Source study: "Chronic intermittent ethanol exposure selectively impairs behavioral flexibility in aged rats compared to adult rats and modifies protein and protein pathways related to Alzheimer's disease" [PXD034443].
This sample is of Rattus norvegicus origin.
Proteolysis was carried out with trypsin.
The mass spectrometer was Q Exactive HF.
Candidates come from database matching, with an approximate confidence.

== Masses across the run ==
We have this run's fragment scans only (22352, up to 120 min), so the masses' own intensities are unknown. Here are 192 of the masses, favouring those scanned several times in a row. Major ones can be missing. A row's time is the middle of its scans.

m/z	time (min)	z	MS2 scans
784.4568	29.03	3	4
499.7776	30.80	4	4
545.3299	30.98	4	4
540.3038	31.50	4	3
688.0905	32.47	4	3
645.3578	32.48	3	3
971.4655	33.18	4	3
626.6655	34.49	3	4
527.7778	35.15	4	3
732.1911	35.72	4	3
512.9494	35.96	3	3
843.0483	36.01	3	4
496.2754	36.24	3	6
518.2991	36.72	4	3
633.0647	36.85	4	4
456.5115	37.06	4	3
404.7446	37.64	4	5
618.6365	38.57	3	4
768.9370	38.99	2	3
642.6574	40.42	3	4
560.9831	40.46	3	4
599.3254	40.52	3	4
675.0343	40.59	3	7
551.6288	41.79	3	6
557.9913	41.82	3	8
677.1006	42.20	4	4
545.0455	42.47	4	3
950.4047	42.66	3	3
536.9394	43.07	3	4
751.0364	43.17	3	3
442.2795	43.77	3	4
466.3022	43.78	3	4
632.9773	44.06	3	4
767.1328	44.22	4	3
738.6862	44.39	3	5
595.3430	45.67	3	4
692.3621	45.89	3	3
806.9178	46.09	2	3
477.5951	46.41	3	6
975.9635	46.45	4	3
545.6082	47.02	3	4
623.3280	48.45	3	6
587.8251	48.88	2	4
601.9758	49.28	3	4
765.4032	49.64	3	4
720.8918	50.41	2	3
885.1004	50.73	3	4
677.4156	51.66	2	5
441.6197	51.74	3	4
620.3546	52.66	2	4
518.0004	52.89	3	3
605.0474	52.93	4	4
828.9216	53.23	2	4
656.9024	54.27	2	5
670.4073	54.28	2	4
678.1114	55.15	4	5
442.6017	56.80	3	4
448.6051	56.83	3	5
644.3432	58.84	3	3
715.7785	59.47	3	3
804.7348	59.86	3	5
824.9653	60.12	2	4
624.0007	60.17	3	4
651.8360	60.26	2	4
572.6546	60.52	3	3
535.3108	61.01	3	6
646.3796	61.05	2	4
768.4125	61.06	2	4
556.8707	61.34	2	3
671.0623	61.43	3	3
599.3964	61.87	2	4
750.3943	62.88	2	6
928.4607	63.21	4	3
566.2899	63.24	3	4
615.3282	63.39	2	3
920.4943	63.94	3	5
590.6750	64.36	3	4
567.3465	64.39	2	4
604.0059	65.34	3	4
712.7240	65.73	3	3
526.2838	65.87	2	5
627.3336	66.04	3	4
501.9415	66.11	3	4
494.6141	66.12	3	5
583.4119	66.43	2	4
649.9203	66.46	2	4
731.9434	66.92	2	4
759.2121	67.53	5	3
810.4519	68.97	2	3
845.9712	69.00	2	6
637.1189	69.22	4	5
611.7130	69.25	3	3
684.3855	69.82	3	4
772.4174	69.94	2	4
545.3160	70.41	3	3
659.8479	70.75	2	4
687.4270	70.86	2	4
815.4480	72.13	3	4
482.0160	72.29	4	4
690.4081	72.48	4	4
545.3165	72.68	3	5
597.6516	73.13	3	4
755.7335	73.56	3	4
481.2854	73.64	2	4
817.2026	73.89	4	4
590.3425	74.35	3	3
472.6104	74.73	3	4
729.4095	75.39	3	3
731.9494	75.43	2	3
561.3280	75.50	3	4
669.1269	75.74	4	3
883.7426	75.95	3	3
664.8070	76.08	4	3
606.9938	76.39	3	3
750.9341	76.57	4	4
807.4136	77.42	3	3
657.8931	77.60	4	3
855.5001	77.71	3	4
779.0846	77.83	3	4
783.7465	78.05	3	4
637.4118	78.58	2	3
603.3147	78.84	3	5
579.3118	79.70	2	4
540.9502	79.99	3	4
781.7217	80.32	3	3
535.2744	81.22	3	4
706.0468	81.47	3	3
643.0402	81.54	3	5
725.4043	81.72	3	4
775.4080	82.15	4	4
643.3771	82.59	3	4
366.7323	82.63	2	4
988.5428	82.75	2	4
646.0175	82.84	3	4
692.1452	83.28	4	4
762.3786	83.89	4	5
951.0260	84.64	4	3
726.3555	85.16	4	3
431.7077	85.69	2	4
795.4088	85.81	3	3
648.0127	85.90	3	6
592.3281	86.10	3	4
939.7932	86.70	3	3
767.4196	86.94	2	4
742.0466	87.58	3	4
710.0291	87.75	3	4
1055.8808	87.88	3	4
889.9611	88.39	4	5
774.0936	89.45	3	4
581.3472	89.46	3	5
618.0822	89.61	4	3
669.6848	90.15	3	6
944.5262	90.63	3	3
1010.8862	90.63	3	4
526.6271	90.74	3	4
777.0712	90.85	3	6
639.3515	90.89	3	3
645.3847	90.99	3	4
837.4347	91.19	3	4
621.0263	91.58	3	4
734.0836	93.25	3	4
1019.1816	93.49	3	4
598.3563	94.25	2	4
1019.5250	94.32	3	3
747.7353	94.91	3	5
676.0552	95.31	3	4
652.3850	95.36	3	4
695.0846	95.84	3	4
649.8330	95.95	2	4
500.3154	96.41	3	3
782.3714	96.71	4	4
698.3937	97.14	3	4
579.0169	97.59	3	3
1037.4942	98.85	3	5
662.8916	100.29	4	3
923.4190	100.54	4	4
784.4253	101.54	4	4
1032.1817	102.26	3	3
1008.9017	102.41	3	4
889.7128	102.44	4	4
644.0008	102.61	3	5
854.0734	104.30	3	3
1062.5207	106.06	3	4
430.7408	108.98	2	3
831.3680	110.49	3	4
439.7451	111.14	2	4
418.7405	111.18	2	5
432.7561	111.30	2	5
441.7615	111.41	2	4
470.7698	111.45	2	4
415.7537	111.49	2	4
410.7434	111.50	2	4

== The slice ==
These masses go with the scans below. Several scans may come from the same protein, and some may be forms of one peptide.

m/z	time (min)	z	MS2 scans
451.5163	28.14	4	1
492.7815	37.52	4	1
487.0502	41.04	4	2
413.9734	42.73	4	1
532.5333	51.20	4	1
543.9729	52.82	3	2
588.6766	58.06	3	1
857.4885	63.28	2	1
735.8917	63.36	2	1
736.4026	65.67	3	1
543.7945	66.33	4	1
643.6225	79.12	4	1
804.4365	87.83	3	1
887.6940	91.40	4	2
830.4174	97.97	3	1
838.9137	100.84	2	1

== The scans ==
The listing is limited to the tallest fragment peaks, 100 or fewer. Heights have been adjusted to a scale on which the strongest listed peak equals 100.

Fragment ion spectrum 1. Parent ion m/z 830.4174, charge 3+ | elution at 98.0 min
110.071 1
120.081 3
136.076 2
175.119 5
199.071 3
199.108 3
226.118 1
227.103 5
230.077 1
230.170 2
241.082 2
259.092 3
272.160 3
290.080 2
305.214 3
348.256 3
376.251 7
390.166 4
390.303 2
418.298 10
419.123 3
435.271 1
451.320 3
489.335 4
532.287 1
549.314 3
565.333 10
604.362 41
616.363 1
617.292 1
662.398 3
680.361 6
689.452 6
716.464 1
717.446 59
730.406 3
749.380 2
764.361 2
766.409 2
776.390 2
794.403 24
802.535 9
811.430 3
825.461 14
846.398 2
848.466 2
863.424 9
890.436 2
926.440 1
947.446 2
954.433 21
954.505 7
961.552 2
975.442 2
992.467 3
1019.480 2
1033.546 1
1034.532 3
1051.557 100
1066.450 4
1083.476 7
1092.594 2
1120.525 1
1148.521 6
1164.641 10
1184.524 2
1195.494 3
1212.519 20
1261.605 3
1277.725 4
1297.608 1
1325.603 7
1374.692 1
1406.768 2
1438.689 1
Rank 1: [TMTpro]-IM[Oxidation]DNC[Carbamidomethyl]EELIPEYLNFIR (99%)
Source protein: Heat shock protein HSP 90-alpha (Hsp90aa1, P82995)
Interpreted peaks: 120.081 -> imm(F), 136.076 -> imm(Y), 175.119 -> y1, 199.108 -> int. PE-CO, 227.103 -> int. PE, 230.077 -> int. DN, 241.082 -> int. EE-H2O, 259.092 -> int. EE, 290.080 -> int. C[Carbamidomethyl]E, 305.214 -> tag ion, 390.166 -> int. PEY, 390.303 -> a1, 418.298 -> b1, 419.123 -> int. C[Carbamidomethyl]EE, 435.271 -> y3, 532.287 -> y4-NH3, 549.314 -> y4, 565.333 -> b2, 616.363 -> b3-CH4SO, 617.292 -> int. PEYLN, 662.398 -> y5, 680.361 -> b3, 730.406 -> b4-CH4SO, 764.361 -> int. PEYLNF, 766.409 -> a4, 776.390 -> b4-H2O, 794.403 -> b4, 825.461 -> y6, 890.436 -> b5-CH4SO, 926.440 -> a5, 954.433 -> b5, 954.505 -> y7, 1019.480 -> b6-CH4SO, 1033.546 -> y8-H2O, 1034.532 -> y8-NH3, 1051.557 -> y8, 1066.450 -> b6-NH3, 1083.476 -> b6, 1148.521 -> b7-CH4SO, 1164.641 -> y9, 1184.524 -> a7, 1195.494 -> b7-NH3, 1212.519 -> b7, 1261.605 -> b8-CH4SO, 1277.725 -> y10, 1297.608 -> a8, 1325.603 -> b8, 1374.692 -> b9-CH4SO, 1406.768 -> y11, 1438.689 -> b9

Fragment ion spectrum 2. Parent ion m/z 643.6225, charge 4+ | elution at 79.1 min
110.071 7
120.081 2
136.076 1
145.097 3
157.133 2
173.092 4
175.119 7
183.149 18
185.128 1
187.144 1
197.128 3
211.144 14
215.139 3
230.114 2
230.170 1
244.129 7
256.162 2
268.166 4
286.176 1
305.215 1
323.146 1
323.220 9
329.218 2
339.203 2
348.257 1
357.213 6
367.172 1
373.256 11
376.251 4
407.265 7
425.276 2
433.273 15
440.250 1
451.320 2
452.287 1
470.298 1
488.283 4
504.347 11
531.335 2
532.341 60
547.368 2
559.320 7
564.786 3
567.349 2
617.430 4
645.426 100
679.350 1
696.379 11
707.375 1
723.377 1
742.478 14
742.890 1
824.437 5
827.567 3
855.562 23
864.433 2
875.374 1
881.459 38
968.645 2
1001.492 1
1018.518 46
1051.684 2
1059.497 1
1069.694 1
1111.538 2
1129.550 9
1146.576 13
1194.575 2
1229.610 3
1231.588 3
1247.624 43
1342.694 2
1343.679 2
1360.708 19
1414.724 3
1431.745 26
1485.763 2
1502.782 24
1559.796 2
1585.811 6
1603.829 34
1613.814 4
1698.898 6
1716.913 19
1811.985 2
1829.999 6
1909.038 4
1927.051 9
Rank 1: [TMTpro]-AGVLPLLTAAITQHGQHADVVR (99%)
Source protein: Armadillo repeat-containing protein 6 (Armc6, A0A9K3Y7P0)
Interpreted peaks: 110.071 -> imm(H), 145.097 -> int. TA-CO, 157.133 -> int. AI-CO, 173.092 -> int. TA, 175.119 -> y1, 183.149 -> int. LP-CO, 185.128 -> int. AI, 187.144 -> int. LT-CO, 197.128 -> int. LT-H2O, 211.144 -> int. LP, 215.139 -> int. LT, 230.114 -> int. TQ, 244.129 -> int. TAA, 268.166 -> int. LTA-H2O, 286.176 -> int. LTA, 305.215 -> tag ion, 323.146 -> int. QHG, 348.257 -> a1, 357.213 -> int. LTAA, 367.172 -> int. TQH, 373.256 -> y3, 376.251 -> b1, 425.276 -> int. PLLT, 433.273 -> b2, 488.283 -> y4, 504.347 -> a3, 532.341 -> b3, 559.320 -> y5, 564.786 -> y10-H2O^2, 567.349 -> int. PLLTAA, 617.430 -> a4, 645.426 -> b4, 679.350 -> y6-NH3, 696.379 -> y6, 707.375 -> y13-H2O^2, 742.478 -> b5, 742.890 -> y14-H2O^2, 824.437 -> y7, 827.567 -> a6, 855.562 -> b6, 864.433 -> y8-NH3, 881.459 -> y8, 968.645 -> b7, 1001.492 -> y9-NH3, 1018.518 -> y9, 1051.684 -> b8-H2O, 1069.694 -> b8, 1129.550 -> y10-NH3, 1146.576 -> y10, 1229.610 -> y11-H2O, 1247.624 -> y11, 1342.694 -> y12-H2O, 1343.679 -> y12-NH3, 1360.708 -> y12, 1414.724 -> y13-NH3, 1431.745 -> y13, 1485.763 -> y14-NH3, 1502.782 -> y14, 1585.811 -> y15-H2O, 1603.829 -> y15, 1698.898 -> y16-H2O, 1716.913 -> y16, 1811.985 -> y17-H2O, 1829.999 -> y17, 1909.038 -> y18-H2O, 1927.051 -> y18

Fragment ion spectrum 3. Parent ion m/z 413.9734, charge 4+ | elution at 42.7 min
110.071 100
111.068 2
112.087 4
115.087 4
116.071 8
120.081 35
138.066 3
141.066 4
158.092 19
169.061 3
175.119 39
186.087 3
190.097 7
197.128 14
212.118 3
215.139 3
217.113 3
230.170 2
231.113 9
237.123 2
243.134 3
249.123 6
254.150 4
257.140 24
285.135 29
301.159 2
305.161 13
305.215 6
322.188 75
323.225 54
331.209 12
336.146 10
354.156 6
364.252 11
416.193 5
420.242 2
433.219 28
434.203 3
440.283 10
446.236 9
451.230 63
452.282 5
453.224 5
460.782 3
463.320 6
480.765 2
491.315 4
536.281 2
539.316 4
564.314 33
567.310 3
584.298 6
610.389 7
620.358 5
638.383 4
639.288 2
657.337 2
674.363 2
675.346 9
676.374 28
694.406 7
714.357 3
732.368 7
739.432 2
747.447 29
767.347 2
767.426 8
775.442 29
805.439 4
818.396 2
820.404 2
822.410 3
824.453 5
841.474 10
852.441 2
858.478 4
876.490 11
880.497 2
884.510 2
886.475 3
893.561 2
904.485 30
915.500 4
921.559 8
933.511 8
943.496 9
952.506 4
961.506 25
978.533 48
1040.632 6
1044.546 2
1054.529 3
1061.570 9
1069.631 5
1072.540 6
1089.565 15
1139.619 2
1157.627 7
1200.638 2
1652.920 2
Rank 1: [TMTpro]-HFSVEGQLEFR (99%)
Source protein: Heat shock protein HSP 90-alpha (Hsp90aa1, P82995) (or a close relative)
Interpreted peaks: 110.071 -> imm(H), 112.087 -> imm(R-NH3), 120.081 -> imm(F), 158.092 -> y1-NH3, 175.119 -> y1, 186.087 -> int. GQ, 215.139 -> int. LE-CO, 217.113 -> y3-H2O^2, 243.134 -> int. LE, 305.161 -> y2-NH3, 305.215 -> tag ion, 322.188 -> y2, 433.219 -> y3-H2O, 434.203 -> y3-NH3, 451.230 -> y3, 536.281 -> b7-H2O^2, 564.314 -> y4, 674.363 -> y5-H2O, 675.346 -> y5-NH3, 676.374 -> b3, 732.368 -> y6-NH3, 747.447 -> a4, 775.442 -> b4, 876.490 -> a5, 886.475 -> b5-H2O, 904.485 -> b5, 933.511 -> a6, 943.496 -> b6-H2O, 961.506 -> b6, 1061.570 -> a7, 1072.540 -> b7-NH3, 1089.565 -> b7

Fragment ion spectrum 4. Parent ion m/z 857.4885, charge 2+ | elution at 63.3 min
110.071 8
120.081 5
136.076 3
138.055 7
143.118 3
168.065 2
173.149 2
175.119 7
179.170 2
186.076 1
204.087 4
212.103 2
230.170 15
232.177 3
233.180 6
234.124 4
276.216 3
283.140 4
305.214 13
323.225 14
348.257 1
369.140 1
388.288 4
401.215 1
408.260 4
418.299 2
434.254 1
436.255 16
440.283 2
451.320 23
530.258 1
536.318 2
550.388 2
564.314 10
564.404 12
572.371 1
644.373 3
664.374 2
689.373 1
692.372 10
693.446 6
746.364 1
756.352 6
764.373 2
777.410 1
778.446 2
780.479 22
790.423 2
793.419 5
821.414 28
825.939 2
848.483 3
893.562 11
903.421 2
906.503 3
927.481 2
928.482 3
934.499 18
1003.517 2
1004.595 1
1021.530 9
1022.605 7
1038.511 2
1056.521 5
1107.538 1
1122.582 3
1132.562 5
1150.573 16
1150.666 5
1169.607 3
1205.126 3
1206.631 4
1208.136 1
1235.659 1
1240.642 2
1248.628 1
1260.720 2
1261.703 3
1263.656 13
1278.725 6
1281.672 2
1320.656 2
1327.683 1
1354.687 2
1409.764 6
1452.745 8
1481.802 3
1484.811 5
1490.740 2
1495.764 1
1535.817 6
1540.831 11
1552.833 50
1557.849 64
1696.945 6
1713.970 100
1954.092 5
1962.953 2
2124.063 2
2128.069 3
Rank 1: [TMTpro]-MQQEISELK[TMTpro] (99%)
Source protein: Janus kinase and microtubule interacting protein 3 (Jakmip3, A0ABK0KYR5)
Interpreted peaks: 305.214 -> tag ion, 408.260 -> a1, 436.255 -> b1, 451.320 -> y1, 536.318 -> a2, 564.314 -> b2, 564.404 -> y2, 664.374 -> a3, 692.372 -> b3, 693.446 -> y3, 780.479 -> y4, 793.419 -> a4, 821.414 -> b4, 848.483 -> p-H2O^2, 893.562 -> y5, 906.503 -> a5, 934.499 -> b5, 1003.517 -> b6-H2O, 1004.595 -> y6-H2O, 1021.530 -> b6, 1022.605 -> y6, 1122.582 -> a7, 1132.562 -> b7-H2O, 1150.573 -> b7, 1150.666 -> y7, 1235.659 -> a8, 1260.720 -> y8-H2O, 1261.703 -> y8-NH3, 1263.656 -> b8, 1278.725 -> y8, 1713.970 -> p

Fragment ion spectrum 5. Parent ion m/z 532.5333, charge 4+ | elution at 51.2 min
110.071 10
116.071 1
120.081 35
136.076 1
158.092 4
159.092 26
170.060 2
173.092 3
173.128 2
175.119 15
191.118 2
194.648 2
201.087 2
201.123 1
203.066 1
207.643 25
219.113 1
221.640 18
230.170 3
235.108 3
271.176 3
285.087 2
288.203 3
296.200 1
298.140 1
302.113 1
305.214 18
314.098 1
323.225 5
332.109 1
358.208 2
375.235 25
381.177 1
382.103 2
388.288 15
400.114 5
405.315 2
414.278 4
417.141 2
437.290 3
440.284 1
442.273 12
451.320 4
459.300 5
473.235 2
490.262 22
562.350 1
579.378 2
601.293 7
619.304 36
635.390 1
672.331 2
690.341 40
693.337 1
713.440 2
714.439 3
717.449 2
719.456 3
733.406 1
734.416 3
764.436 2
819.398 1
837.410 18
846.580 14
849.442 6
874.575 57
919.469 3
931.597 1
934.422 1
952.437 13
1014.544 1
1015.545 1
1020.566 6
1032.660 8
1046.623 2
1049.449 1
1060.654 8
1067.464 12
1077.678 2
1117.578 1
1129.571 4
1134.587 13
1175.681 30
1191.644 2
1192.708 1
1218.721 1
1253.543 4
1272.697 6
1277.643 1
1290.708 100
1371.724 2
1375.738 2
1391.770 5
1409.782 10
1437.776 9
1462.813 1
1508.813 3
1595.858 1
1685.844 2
Rank 1: [TMTpro]-HK[TMTpro]WN[Deamidated]DFAEDSLR (99%)
Source protein: Dynamin-like GTPase OPA1, mitochondrial (Opa1, Q2TA68)
Interpreted peaks: 110.071 -> imm(H), 120.081 -> imm(F), 158.092 -> y1-NH3, 159.092 -> imm(W), 173.092 -> int. AE-CO, 173.128 -> int. SL-CO, 175.119 -> y1, 191.118 -> int. FA-CO, 201.087 -> int. AE, 201.123 -> int. SL, 203.066 -> int. DS, 219.113 -> int. FA, 221.640 -> b1^2, 271.176 -> y2-NH3, 288.203 -> y2, 302.113 -> int. WN[Deamidated], 305.214 -> tag ion, 314.098 -> int. EDS-H2O, 332.109 -> int. EDS, 358.208 -> y3-NH3, 375.235 -> y3, 414.278 -> a1, 417.141 -> int. WN[Deamidated]D, 442.273 -> b1, 473.235 -> y4-NH3, 490.262 -> y4, 601.293 -> y5-H2O, 619.304 -> y5, 672.331 -> y6-H2O, 690.341 -> y6, 734.416 -> int. K[TMTpro]WN[Deamidated], 819.398 -> y7-H2O, 837.410 -> y7, 846.580 -> a2, 849.442 -> int. K[TMTpro]WN[Deamidated]D, 874.575 -> b2, 934.422 -> y8-H2O, 952.437 -> y8, 1032.660 -> a3, 1049.449 -> y9-H2O, 1060.654 -> b3, 1067.464 -> y9, 1175.681 -> b4, 1253.543 -> y10, 1272.697 -> b5-H2O, 1290.708 -> b5, 1409.782 -> a6, 1437.776 -> b6, 1508.813 -> b7, 1685.844 -> y11

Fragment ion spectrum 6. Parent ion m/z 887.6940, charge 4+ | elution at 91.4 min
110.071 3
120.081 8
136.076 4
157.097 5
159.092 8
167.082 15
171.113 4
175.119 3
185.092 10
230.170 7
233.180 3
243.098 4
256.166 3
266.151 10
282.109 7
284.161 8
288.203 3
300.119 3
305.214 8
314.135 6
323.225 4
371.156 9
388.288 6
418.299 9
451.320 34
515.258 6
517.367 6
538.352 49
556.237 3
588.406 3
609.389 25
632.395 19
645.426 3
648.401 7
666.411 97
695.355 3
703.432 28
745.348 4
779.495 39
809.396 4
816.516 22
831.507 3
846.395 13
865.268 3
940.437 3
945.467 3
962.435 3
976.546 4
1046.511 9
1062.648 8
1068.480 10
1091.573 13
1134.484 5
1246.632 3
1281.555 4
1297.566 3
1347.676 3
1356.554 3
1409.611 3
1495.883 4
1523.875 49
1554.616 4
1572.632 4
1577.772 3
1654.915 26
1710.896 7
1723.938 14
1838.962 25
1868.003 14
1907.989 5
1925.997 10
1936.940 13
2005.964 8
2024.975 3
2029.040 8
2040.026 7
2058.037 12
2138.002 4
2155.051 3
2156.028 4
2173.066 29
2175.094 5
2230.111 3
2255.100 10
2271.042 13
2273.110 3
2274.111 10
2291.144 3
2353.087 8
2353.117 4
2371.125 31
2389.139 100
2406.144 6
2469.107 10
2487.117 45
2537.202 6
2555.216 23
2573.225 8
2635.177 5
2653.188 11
Rank 1: [TMTpro]-LVDAIC[Carbamidomethyl]DK[TMTpro]MS[Phospho]DSMDTDPSVLGASK[TMTpro] (85%); or [TMTpro]-LVDAIC[Carbamidomethyl]DK[TMTpro]MSDS[Phospho]MDTDPSVLGASK[TMTpro] (10%)
The peaks do not settle the modification site.
Source protein: Ras-related protein Rab-3B (Rab3b, Q63941)
Interpreted peaks for the first candidate: 157.097 -> int. PS-CO, 167.082 -> int. PS-H2O, 171.113 -> int. LG, 185.092 -> int. PS, 266.151 -> int. PSV-H2O, 282.109 -> int. DPS-H2O, 284.161 -> int. PSV, 300.119 -> int. DPS, 305.214 -> tag ion, 314.135 -> int. TDP, 418.299 -> b1, 451.320 -> y1, 517.367 -> b2, 538.352 -> y2, 609.389 -> y3, 632.395 -> b3, 648.401 -> y4-H2O, 666.411 -> y4, 703.432 -> b4, 779.495 -> y5, 816.516 -> b5, 976.546 -> b6, 1062.648 -> y8, 1091.573 -> b7, 1495.883 -> a8, 1523.875 -> b8, 1654.915 -> b9, 1723.938 -> b10-H3PO4, 1838.962 -> b11-H3PO4, 1925.997 -> b12-H3PO4, 1936.940 -> b11, 2005.964 -> b12-H2O, 2138.002 -> b13-NH3, 2273.110 -> b15-H3PO4, 2353.087 -> b15-H2O, 2469.107 -> b16-NH3, 2653.188 -> b18-NH3

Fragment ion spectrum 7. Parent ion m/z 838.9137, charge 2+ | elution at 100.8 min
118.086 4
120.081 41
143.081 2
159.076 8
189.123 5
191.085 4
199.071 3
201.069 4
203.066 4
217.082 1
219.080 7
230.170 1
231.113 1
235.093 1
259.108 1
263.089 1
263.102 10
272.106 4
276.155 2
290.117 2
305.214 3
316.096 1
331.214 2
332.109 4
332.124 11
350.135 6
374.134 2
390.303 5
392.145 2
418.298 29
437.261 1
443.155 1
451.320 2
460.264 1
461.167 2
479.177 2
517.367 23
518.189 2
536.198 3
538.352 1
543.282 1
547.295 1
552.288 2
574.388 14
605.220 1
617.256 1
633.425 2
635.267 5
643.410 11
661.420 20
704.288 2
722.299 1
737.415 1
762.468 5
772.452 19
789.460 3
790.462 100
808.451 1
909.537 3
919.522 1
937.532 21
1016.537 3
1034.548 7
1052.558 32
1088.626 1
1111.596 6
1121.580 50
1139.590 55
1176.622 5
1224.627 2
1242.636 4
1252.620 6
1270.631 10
Rank 1: [TMTpro]-IVGSEFDSMMSAV (99%)
Source protein: Signal transducer and activator of transcription (Q7TP57)
Interpreted peaks: 118.086 -> y1, 120.081 -> imm(F), 159.076 -> int. SA, 189.123 -> y2, 191.085 -> int. SM-CO, 199.071 -> int. SE-H2O, 201.069 -> int. SM-H2O, 203.066 -> int. DS, 217.082 -> int. SE, 219.080 -> int. SM, 235.093 -> int. MM-CO, 263.089 -> int. MM, 263.102 -> int. FD, 272.106 -> int. MSA-H2O, 276.155 -> y3, 290.117 -> int. MSA, 305.214 -> tag ion, 332.124 -> int. FDS-H2O, 350.135 -> int. FDS, 374.134 -> int. EFD-H2O, 390.303 -> a1, 392.145 -> int. EFD, 418.298 -> b1, 479.177 -> int. SEFD, 517.367 -> b2, 574.388 -> b3, 633.425 -> a4, 643.410 -> b4-H2O, 661.420 -> b4, 762.468 -> a5, 772.452 -> b5-H2O, 790.462 -> b5, 909.537 -> a6, 919.522 -> b6-H2O, 937.532 -> b6, 1034.548 -> b7-H2O, 1052.558 -> b7, 1111.596 -> a8, 1121.580 -> b8-H2O, 1139.590 -> b8, 1242.636 -> a9, 1252.620 -> b9-H2O, 1270.631 -> b9

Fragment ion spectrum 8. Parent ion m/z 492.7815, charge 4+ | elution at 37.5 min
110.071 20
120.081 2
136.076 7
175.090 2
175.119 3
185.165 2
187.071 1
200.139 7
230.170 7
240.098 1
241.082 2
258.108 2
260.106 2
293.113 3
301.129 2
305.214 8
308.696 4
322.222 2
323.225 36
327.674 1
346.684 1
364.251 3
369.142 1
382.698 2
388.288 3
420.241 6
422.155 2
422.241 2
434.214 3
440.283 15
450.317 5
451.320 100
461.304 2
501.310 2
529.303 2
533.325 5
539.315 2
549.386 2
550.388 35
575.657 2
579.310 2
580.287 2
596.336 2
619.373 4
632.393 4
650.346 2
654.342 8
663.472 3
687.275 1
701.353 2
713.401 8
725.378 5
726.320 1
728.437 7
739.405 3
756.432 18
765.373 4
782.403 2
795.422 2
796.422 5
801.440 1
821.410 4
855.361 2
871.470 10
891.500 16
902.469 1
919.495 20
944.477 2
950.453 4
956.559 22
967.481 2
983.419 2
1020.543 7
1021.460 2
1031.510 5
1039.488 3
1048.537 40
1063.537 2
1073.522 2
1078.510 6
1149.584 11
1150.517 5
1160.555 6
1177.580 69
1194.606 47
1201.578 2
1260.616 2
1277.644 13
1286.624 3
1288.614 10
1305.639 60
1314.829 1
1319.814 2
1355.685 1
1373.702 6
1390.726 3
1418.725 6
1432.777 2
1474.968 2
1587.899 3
Rank 1: [TMTpro]-NISHYEEQLVK[TMTpro] (99%)
Source protein: cAMP-dependent protein kinase type II-alpha regulatory subunit (Prkar2a, P12368)
Interpreted peaks: 110.071 -> imm(H), 136.076 -> imm(Y), 240.098 -> int. EQ-H2O, 258.108 -> int. EQ, 293.113 -> int. YE, 301.129 -> int. HY, 305.214 -> tag ion, 422.155 -> int. YEE, 451.320 -> y1, 550.388 -> y2, 580.287 -> b7-H2O^2, 619.373 -> b3, 663.472 -> y3, 701.353 -> b9-NH3^2, 728.437 -> a4, 739.405 -> b4-NH3, 756.432 -> b4, 891.500 -> a5, 902.469 -> b5-NH3, 919.495 -> b5, 1020.543 -> a6, 1031.510 -> b6-NH3, 1048.537 -> b6, 1149.584 -> a7, 1160.555 -> b7-NH3, 1177.580 -> b7, 1277.644 -> a8, 1288.614 -> b8-NH3, 1305.639 -> b8, 1390.726 -> a9, 1418.725 -> b9

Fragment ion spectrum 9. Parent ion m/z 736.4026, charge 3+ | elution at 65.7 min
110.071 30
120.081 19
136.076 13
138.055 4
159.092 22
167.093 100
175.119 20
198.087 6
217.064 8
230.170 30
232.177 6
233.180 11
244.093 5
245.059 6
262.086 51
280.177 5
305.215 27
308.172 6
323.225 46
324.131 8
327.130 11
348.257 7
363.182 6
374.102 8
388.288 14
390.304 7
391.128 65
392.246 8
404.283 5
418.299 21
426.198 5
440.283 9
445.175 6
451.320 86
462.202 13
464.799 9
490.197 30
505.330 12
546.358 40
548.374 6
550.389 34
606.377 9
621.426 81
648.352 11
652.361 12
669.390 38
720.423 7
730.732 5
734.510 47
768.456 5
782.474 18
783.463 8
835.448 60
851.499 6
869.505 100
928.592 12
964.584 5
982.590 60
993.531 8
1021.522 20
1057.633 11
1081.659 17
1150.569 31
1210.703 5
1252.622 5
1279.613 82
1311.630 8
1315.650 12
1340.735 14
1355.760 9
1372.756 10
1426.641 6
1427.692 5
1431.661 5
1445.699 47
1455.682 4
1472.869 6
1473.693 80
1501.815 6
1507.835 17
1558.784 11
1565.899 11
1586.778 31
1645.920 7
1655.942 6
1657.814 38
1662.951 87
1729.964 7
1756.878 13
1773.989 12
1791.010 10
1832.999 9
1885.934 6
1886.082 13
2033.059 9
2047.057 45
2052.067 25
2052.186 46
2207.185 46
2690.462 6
Rank 1: [TMTpro]-SLTNDWEEH[Carbamidomethyl]LAVK[TMTpro] (90%)
Source protein: Heat shock protein HSP 90-alpha (Hsp90aa1, P82995)
Interpreted peaks: 110.071 -> imm(H), 159.092 -> imm(W), 305.215 -> tag ion, 392.246 -> b1, 445.175 -> int. WEE, 451.320 -> y1, 464.799 -> y5^2, 505.330 -> b2, 550.389 -> y2, 606.377 -> b3, 621.426 -> y3, 720.423 -> b4, 730.732 -> p-NH3^3, 734.510 -> y4, 835.448 -> b5, 928.592 -> y5, 993.531 -> a6, 1021.522 -> b6, 1057.633 -> y6, 1150.569 -> b7, 1279.613 -> b8, 1372.756 -> y8, 1445.699 -> a9, 1455.682 -> b9-H2O, 1473.693 -> b9, 1558.784 -> a10, 1586.778 -> b10, 1657.814 -> b11, 1756.878 -> b12, 2207.185 -> p

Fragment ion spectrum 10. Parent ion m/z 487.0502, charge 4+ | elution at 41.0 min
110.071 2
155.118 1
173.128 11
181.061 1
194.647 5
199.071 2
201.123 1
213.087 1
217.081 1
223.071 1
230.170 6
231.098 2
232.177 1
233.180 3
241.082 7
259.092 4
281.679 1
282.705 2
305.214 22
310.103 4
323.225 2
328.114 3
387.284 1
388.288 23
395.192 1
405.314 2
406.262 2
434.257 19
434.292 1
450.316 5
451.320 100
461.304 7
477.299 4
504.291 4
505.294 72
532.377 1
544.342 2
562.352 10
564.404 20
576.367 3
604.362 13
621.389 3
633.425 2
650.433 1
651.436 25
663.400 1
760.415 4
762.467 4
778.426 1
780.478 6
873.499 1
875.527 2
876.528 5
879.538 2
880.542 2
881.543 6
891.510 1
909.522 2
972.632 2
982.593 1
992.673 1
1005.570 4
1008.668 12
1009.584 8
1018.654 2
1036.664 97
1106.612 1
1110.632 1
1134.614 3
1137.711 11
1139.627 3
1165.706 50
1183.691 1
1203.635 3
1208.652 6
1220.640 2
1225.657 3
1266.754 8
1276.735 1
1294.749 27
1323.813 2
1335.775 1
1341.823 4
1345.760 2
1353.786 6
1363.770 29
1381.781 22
Rank 1: [TMTpro]-EAVK[TMTpro]EESIK[TMTpro] (99%)
Source protein: Dynamin-like GTPase OPA1, mitochondrial (Opa1, Q2TA68)
Interpreted peaks: 173.128 -> int. SI-CO, 199.071 -> int. ES-H2O, 201.123 -> int. SI, 217.081 -> int. ES, 231.098 -> int. EE-CO, 241.082 -> int. EE-H2O, 259.092 -> int. EE, 282.705 -> y2^2, 305.214 -> tag ion, 406.262 -> a1, 434.257 -> b1, 434.292 -> y1-NH3, 451.320 -> y1, 477.299 -> a2, 505.294 -> b2, 532.377 -> int. VK[TMTpro], 544.342 -> int. K[TMTpro]E-H2O, 562.352 -> int. K[TMTpro]E, 564.404 -> y2, 576.367 -> a3, 604.362 -> b3, 633.425 -> y3-H2O, 651.436 -> y3, 762.467 -> y4-H2O, 778.426 -> int. K[TMTpro]EES, 780.478 -> y4, 891.510 -> y5-H2O, 909.522 -> y5, 1008.668 -> a4, 1018.654 -> b4-H2O, 1036.664 -> b4, 1137.711 -> a5, 1165.706 -> b5, 1266.754 -> a6, 1276.735 -> b6-H2O, 1294.749 -> b6, 1323.813 -> y6-H2O, 1341.823 -> y6, 1353.786 -> a7, 1363.770 -> b7-H2O, 1381.781 -> b7

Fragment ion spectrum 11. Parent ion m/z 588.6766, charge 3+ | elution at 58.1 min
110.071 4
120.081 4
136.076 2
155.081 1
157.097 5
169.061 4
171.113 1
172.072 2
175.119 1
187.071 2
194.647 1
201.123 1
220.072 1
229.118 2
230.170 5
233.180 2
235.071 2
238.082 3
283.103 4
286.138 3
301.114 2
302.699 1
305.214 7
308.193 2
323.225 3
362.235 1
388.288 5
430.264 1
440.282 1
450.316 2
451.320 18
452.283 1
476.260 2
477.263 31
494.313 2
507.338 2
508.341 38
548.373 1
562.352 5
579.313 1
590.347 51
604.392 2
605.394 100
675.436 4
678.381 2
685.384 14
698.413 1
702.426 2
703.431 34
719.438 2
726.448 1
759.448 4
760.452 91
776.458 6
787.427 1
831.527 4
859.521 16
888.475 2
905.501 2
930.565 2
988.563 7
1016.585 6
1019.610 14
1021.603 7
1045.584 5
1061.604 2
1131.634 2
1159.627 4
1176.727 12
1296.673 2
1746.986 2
Rank 1: [TMTpro]-GDIIGVEGNPGK[TMTpro] (99%)
Source protein: Lysine--tRNA ligase (Kars1, Q5XIM7)
Interpreted peaks: 155.081 -> int. PG, 157.097 -> int. GV, 169.061 -> int. EG-H2O, 171.113 -> int. IG, 172.072 -> int. GN, 187.071 -> int. EG, 201.123 -> int. DI-CO, 229.118 -> int. DI, 283.103 -> int. EGN-H2O, 286.138 -> int. GVE, 301.114 -> int. EGN, 305.214 -> tag ion, 362.235 -> b1, 451.320 -> y1, 477.263 -> b2, 508.341 -> y2, 562.352 -> a3, 590.347 -> b3, 605.394 -> y3, 675.436 -> a4, 703.431 -> b4, 719.438 -> y4, 760.452 -> b5, 776.458 -> y5, 831.527 -> a6, 859.521 -> b6, 888.475 -> y6-NH3, 905.501 -> y6, 988.563 -> b7, 1045.584 -> b8, 1131.634 -> a9, 1159.627 -> b9, 1296.673 -> b11-NH3

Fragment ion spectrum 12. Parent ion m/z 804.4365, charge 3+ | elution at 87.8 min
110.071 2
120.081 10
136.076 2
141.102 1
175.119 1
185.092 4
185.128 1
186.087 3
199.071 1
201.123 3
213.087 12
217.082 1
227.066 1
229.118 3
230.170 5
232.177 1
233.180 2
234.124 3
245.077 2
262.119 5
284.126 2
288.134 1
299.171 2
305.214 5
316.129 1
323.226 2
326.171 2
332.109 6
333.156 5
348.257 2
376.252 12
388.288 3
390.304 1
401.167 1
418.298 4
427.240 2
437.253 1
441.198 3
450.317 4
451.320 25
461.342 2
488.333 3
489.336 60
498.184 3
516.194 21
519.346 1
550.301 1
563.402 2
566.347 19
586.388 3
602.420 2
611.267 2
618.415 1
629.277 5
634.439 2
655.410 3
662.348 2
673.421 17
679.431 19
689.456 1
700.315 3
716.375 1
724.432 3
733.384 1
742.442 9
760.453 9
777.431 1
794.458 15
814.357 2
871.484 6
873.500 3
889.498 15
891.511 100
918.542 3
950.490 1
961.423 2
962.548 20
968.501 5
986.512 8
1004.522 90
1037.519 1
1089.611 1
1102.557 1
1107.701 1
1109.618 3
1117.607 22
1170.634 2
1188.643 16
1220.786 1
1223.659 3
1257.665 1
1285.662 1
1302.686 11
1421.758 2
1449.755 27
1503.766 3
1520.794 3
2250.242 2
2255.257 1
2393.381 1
Rank 1: [TMTpro]-ALPSSEDLANFAPDLDK[TMTpro] (99%)
Source protein: Dynamin-like GTPase OPA1, mitochondrial (Opa1, Q2TA68)
Interpreted peaks: 120.081 -> imm(F), 185.092 -> int. PS, 185.128 -> int. LA, 186.087 -> int. AN, 199.071 -> int. SE-H2O, 201.123 -> int. DL-CO, 213.087 -> int. PD, 217.082 -> int. SE, 227.066 -> int. ED-H2O, 229.118 -> int. DL, 234.124 -> int. NF-CO, 245.077 -> int. ED, 262.119 -> int. NF, 284.126 -> int. APD, 299.171 -> int. LAN, 305.214 -> tag ion, 326.171 -> int. PDL, 332.109 -> int. SED, 333.156 -> int. ANF, 348.257 -> a1, 376.252 -> b1, 401.167 -> int. PSSE, 437.253 -> y5-H2O^2, 441.198 -> int. PDLD, 451.320 -> y1, 461.342 -> a2, 489.336 -> b2, 516.194 -> int. PSSED, 566.347 -> y2, 586.388 -> b3, 629.277 -> int. PSSEDL, 655.410 -> b4-H2O, 673.421 -> b4, 679.431 -> y3, 742.442 -> b5-H2O, 760.453 -> b5, 777.431 -> y4-NH3, 794.458 -> y4, 871.484 -> b6-H2O, 873.500 -> y5-H2O, 889.498 -> b6, 891.511 -> y5, 962.548 -> y6, 986.512 -> b7-H2O, 1004.522 -> b7, 1089.611 -> a8, 1109.618 -> y7, 1117.607 -> b8, 1170.634 -> b9-H2O, 1188.643 -> b9, 1223.659 -> y8, 1285.662 -> b10-NH3, 1302.686 -> b10, 1421.758 -> a11, 1449.755 -> b11, 1503.766 -> b12-NH3, 1520.794 -> b12

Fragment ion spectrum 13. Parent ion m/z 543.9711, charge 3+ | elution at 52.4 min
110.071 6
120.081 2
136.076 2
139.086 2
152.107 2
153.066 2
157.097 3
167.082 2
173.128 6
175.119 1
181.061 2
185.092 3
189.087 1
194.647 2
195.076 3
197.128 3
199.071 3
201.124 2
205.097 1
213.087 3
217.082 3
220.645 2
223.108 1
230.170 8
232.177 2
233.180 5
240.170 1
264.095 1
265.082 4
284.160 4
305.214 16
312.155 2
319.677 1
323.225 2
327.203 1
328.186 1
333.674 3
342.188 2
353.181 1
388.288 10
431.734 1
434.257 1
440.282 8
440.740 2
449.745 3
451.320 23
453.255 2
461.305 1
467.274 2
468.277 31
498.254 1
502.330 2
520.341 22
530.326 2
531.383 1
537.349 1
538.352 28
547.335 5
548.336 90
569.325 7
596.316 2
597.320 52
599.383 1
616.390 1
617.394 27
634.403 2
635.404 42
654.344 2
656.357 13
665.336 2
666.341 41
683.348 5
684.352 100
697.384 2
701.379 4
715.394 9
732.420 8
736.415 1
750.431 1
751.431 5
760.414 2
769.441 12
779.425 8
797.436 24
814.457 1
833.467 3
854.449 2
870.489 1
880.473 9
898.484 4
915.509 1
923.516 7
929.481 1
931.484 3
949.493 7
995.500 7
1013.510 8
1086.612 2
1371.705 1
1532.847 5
Rank 1: no reliable match

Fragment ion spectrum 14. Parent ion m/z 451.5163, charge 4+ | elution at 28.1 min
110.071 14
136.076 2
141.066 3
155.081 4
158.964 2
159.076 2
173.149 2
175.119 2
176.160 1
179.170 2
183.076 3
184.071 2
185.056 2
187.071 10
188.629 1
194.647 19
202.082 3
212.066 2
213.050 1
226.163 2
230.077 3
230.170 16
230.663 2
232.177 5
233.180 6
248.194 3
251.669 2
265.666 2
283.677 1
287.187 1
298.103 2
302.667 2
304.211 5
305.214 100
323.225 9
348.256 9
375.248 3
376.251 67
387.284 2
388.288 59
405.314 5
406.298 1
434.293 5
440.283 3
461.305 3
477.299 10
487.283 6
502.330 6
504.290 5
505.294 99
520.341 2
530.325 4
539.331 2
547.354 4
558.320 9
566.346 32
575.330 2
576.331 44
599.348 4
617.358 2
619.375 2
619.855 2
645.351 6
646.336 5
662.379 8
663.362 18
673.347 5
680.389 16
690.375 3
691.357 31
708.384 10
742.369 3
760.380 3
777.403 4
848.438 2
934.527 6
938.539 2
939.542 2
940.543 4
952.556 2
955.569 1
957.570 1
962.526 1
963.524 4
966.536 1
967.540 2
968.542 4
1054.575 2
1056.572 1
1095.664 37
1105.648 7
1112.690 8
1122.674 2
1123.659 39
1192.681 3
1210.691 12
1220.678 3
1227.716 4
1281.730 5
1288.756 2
Rank 1: [TMTpro]-AEADK[TMTpro]NDK[TMTpro] (99%)
Source protein: Heat shock protein HSP 90-alpha (Hsp90aa1, P82995) (or a close relative)
Interpreted peaks: 159.076 -> int. AD-CO, 187.071 -> int. AD, 202.082 -> int. ND-CO, 226.163 -> y1^2, 230.077 -> int. ND, 283.677 -> y2^2, 305.214 -> tag ion, 348.256 -> a1, 376.251 -> b1, 434.293 -> y1-NH3, 477.299 -> a2, 487.283 -> b2-H2O, 505.294 -> b2, 547.354 -> int. K[TMTpro]N, 558.320 -> b3-H2O, 566.346 -> y2, 576.331 -> b3, 619.375 -> int. ADK[TMTpro], 662.379 -> y3-H2O, 663.362 -> y3-NH3, 673.347 -> b4-H2O, 680.389 -> y3, 691.357 -> b4, 777.403 -> int. DK[TMTpro]ND, 1095.664 -> y4-NH3, 1105.648 -> b5-H2O, 1112.690 -> y4, 1123.659 -> b5, 1210.691 -> y5-NH3, 1220.678 -> b6-NH3, 1227.716 -> y5, 1281.730 -> y6-NH3

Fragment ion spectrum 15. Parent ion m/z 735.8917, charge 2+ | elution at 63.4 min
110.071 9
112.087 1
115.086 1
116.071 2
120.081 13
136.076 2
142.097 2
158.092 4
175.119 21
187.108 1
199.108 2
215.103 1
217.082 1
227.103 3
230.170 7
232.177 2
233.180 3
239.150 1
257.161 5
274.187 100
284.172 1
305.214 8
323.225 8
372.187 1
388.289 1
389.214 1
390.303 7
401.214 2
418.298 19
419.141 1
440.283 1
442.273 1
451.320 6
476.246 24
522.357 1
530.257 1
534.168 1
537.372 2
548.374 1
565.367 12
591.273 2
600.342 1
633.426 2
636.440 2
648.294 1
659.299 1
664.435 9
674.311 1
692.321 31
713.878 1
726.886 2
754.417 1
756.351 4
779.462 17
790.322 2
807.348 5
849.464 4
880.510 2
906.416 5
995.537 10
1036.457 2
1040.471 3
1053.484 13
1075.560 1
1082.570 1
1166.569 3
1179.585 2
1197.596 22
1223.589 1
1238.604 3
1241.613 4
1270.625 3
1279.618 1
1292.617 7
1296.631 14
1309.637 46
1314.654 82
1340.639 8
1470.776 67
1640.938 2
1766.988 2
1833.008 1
Rank 1: [TMTpro]-LFVDTDSDVR (99%)
Source protein: Uridine-cytidine kinase (Uck1, F7EXY3)
Interpreted peaks: 112.087 -> imm(R-NH3), 120.081 -> imm(F), 158.092 -> y1-NH3, 175.119 -> y1, 187.108 -> int. VD-CO, 215.103 -> int. VD, 217.082 -> int. DT, 257.161 -> y2-NH3, 274.187 -> y2, 305.214 -> tag ion, 372.187 -> y3-NH3, 389.214 -> y3, 390.303 -> a1, 418.298 -> b1, 419.141 -> int. DTDS, 476.246 -> y4, 537.372 -> a2, 565.367 -> b2, 591.273 -> y5, 636.440 -> a3, 664.435 -> b3, 674.311 -> y6-H2O, 692.321 -> y6, 726.886 -> p-H2O^2, 779.462 -> b4, 790.322 -> y7-NH3, 807.348 -> y7, 880.510 -> b5, 906.416 -> y8, 995.537 -> b6, 1036.457 -> y9-NH3, 1053.484 -> y9, 1082.570 -> b7, 1179.585 -> b8-H2O, 1197.596 -> b8, 1470.776 -> p

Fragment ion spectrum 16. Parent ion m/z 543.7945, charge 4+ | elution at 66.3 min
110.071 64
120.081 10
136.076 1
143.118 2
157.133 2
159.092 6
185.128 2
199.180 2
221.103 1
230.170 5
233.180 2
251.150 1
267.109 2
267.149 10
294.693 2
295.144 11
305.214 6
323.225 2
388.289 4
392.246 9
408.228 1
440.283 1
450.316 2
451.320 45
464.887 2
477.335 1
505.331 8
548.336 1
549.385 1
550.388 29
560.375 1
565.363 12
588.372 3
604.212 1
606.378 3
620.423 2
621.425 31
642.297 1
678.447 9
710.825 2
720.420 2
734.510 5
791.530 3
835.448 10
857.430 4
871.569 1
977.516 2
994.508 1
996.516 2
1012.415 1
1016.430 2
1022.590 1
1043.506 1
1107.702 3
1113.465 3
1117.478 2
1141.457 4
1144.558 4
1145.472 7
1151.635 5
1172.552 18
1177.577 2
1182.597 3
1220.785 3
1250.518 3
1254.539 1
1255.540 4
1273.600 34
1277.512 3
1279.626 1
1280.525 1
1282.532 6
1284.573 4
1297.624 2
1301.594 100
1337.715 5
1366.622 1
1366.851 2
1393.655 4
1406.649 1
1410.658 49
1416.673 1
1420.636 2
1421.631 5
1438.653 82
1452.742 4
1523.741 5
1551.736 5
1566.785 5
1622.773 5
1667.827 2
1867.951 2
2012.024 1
Against scan 9, the neutral mass is about 35.04 Da lighter. Shared peaks include scan 9's b2, b3, b4, b5, y1, y2, y3 and y4. Moved by the same mass: that scan's b9 to 1438.653, b10 to 1551.736, b11 to 1622.773, y6 to 1022.590, y8 to 1337.715.
Rank 1: [TMTpro]-SLTNDWEEHLAVK[TMTpro], carrying a sodium ion in place of a proton (+21.982 Da) at an undetermined site (90%)
Source protein: Heat shock protein HSP 90-alpha (Hsp90aa1, P82995)
Interpreted peaks: 110.071 -> imm(H), 157.133 -> int. LA-CO, 159.092 -> imm(W), 185.128 -> int. LA, 251.150 -> int. HL, 305.214 -> tag ion, 392.246 -> b1, 451.320 -> y1, 477.335 -> a2, 505.331 -> b2, 550.388 -> y2, 588.372 -> b3-H2O, 604.212 -> int. WEE[Cation:Na]H, 606.378 -> b3, 621.425 -> y3, 710.825 -> b9-H2O^2, 720.420 -> b4, 734.510 -> y4, 835.448 -> b5, 871.569 -> y5, 1022.590 -> y6, 1151.635 -> y7, 1273.600 -> a8, 1284.573 -> b8-NH3, 1301.594 -> b8, 1337.715 -> y8, 1410.658 -> a9, 1420.636 -> b9-H2O, 1421.631 -> b9-NH3, 1438.653 -> b9, 1452.742 -> y9, 1523.741 -> a10, 1551.736 -> b10, 1566.785 -> y10, 1622.773 -> b11, 1667.827 -> y11

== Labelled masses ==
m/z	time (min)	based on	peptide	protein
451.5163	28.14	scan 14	[TMTpro]-AEADK[TMTpro]NDK[TMTpro]	Hsp90aa1 (or a close relative)
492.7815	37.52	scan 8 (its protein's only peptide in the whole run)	[TMTpro]-NISHYEEQLVK[TMTpro]	Prkar2a (rests on one peptide)
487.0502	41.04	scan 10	[TMTpro]-EAVK[TMTpro]EESIK[TMTpro]	Opa1
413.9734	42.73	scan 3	[TMTpro]-HFSVEGQLEFR	Hsp90aa1 (or a close relative)
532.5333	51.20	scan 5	[TMTpro]-HK[TMTpro]WN[Deamidated]DFAEDSLR	Opa1
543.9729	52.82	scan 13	no label	-
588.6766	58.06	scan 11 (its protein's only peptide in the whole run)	[TMTpro]-GDIIGVEGNPGK[TMTpro]	Kars1 (rests on one peptide)
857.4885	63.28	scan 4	[TMTpro]-MQQEISELK[TMTpro]	Jakmip3
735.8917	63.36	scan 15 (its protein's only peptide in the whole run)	[TMTpro]-LFVDTDSDVR	Uck1 (rests on one peptide)
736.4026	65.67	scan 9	[TMTpro]-SLTNDWEEH[Carbamidomethyl]LAVK[TMTpro]	Hsp90aa1
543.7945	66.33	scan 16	[TMTpro]-SLTNDWEEHLAVK[TMTpro] plus a sodium ion in place of a proton (+21.982 Da), site not determined	Hsp90aa1
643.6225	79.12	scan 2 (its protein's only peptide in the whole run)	[TMTpro]-AGVLPLLTAAITQHGQHADVVR	Armc6 (rests on one peptide)
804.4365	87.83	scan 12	[TMTpro]-ALPSSEDLANFAPDLDK[TMTpro]	Opa1
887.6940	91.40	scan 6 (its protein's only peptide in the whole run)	[TMTpro]-LVDAIC[Carbamidomethyl]DK[TMTpro]MS[Phospho]DSMDTDPSVLGASK[TMTpro] (site uncertain)	Rab3b (rests on one peptide)
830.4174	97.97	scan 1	[TMTpro]-IM[Oxidation]DNC[Carbamidomethyl]EELIPEYLNFIR	Hsp90aa1
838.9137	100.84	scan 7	[TMTpro]-IVGSEFDSMMSAV	Signal transducer and activator of transcription (Q7TP57)

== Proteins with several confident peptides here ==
- Scans 1, 3, 9, 14 and 16: 4 peptides of Heat shock protein HSP 90-alpha (Hsp90aa1, P82995). These scans cover residues 316-339, 371-387 and 651-658 of its 733 residues. 2 of the peptides could also come from a close relative.
- Scans 5, 10 and 12: 3 peptides of Dynamin-like GTPase OPA1, mitochondrial (Opa1, Q2TA68). These scans cover residues 155-171, 702-710 and 712-723 of its 960 residues.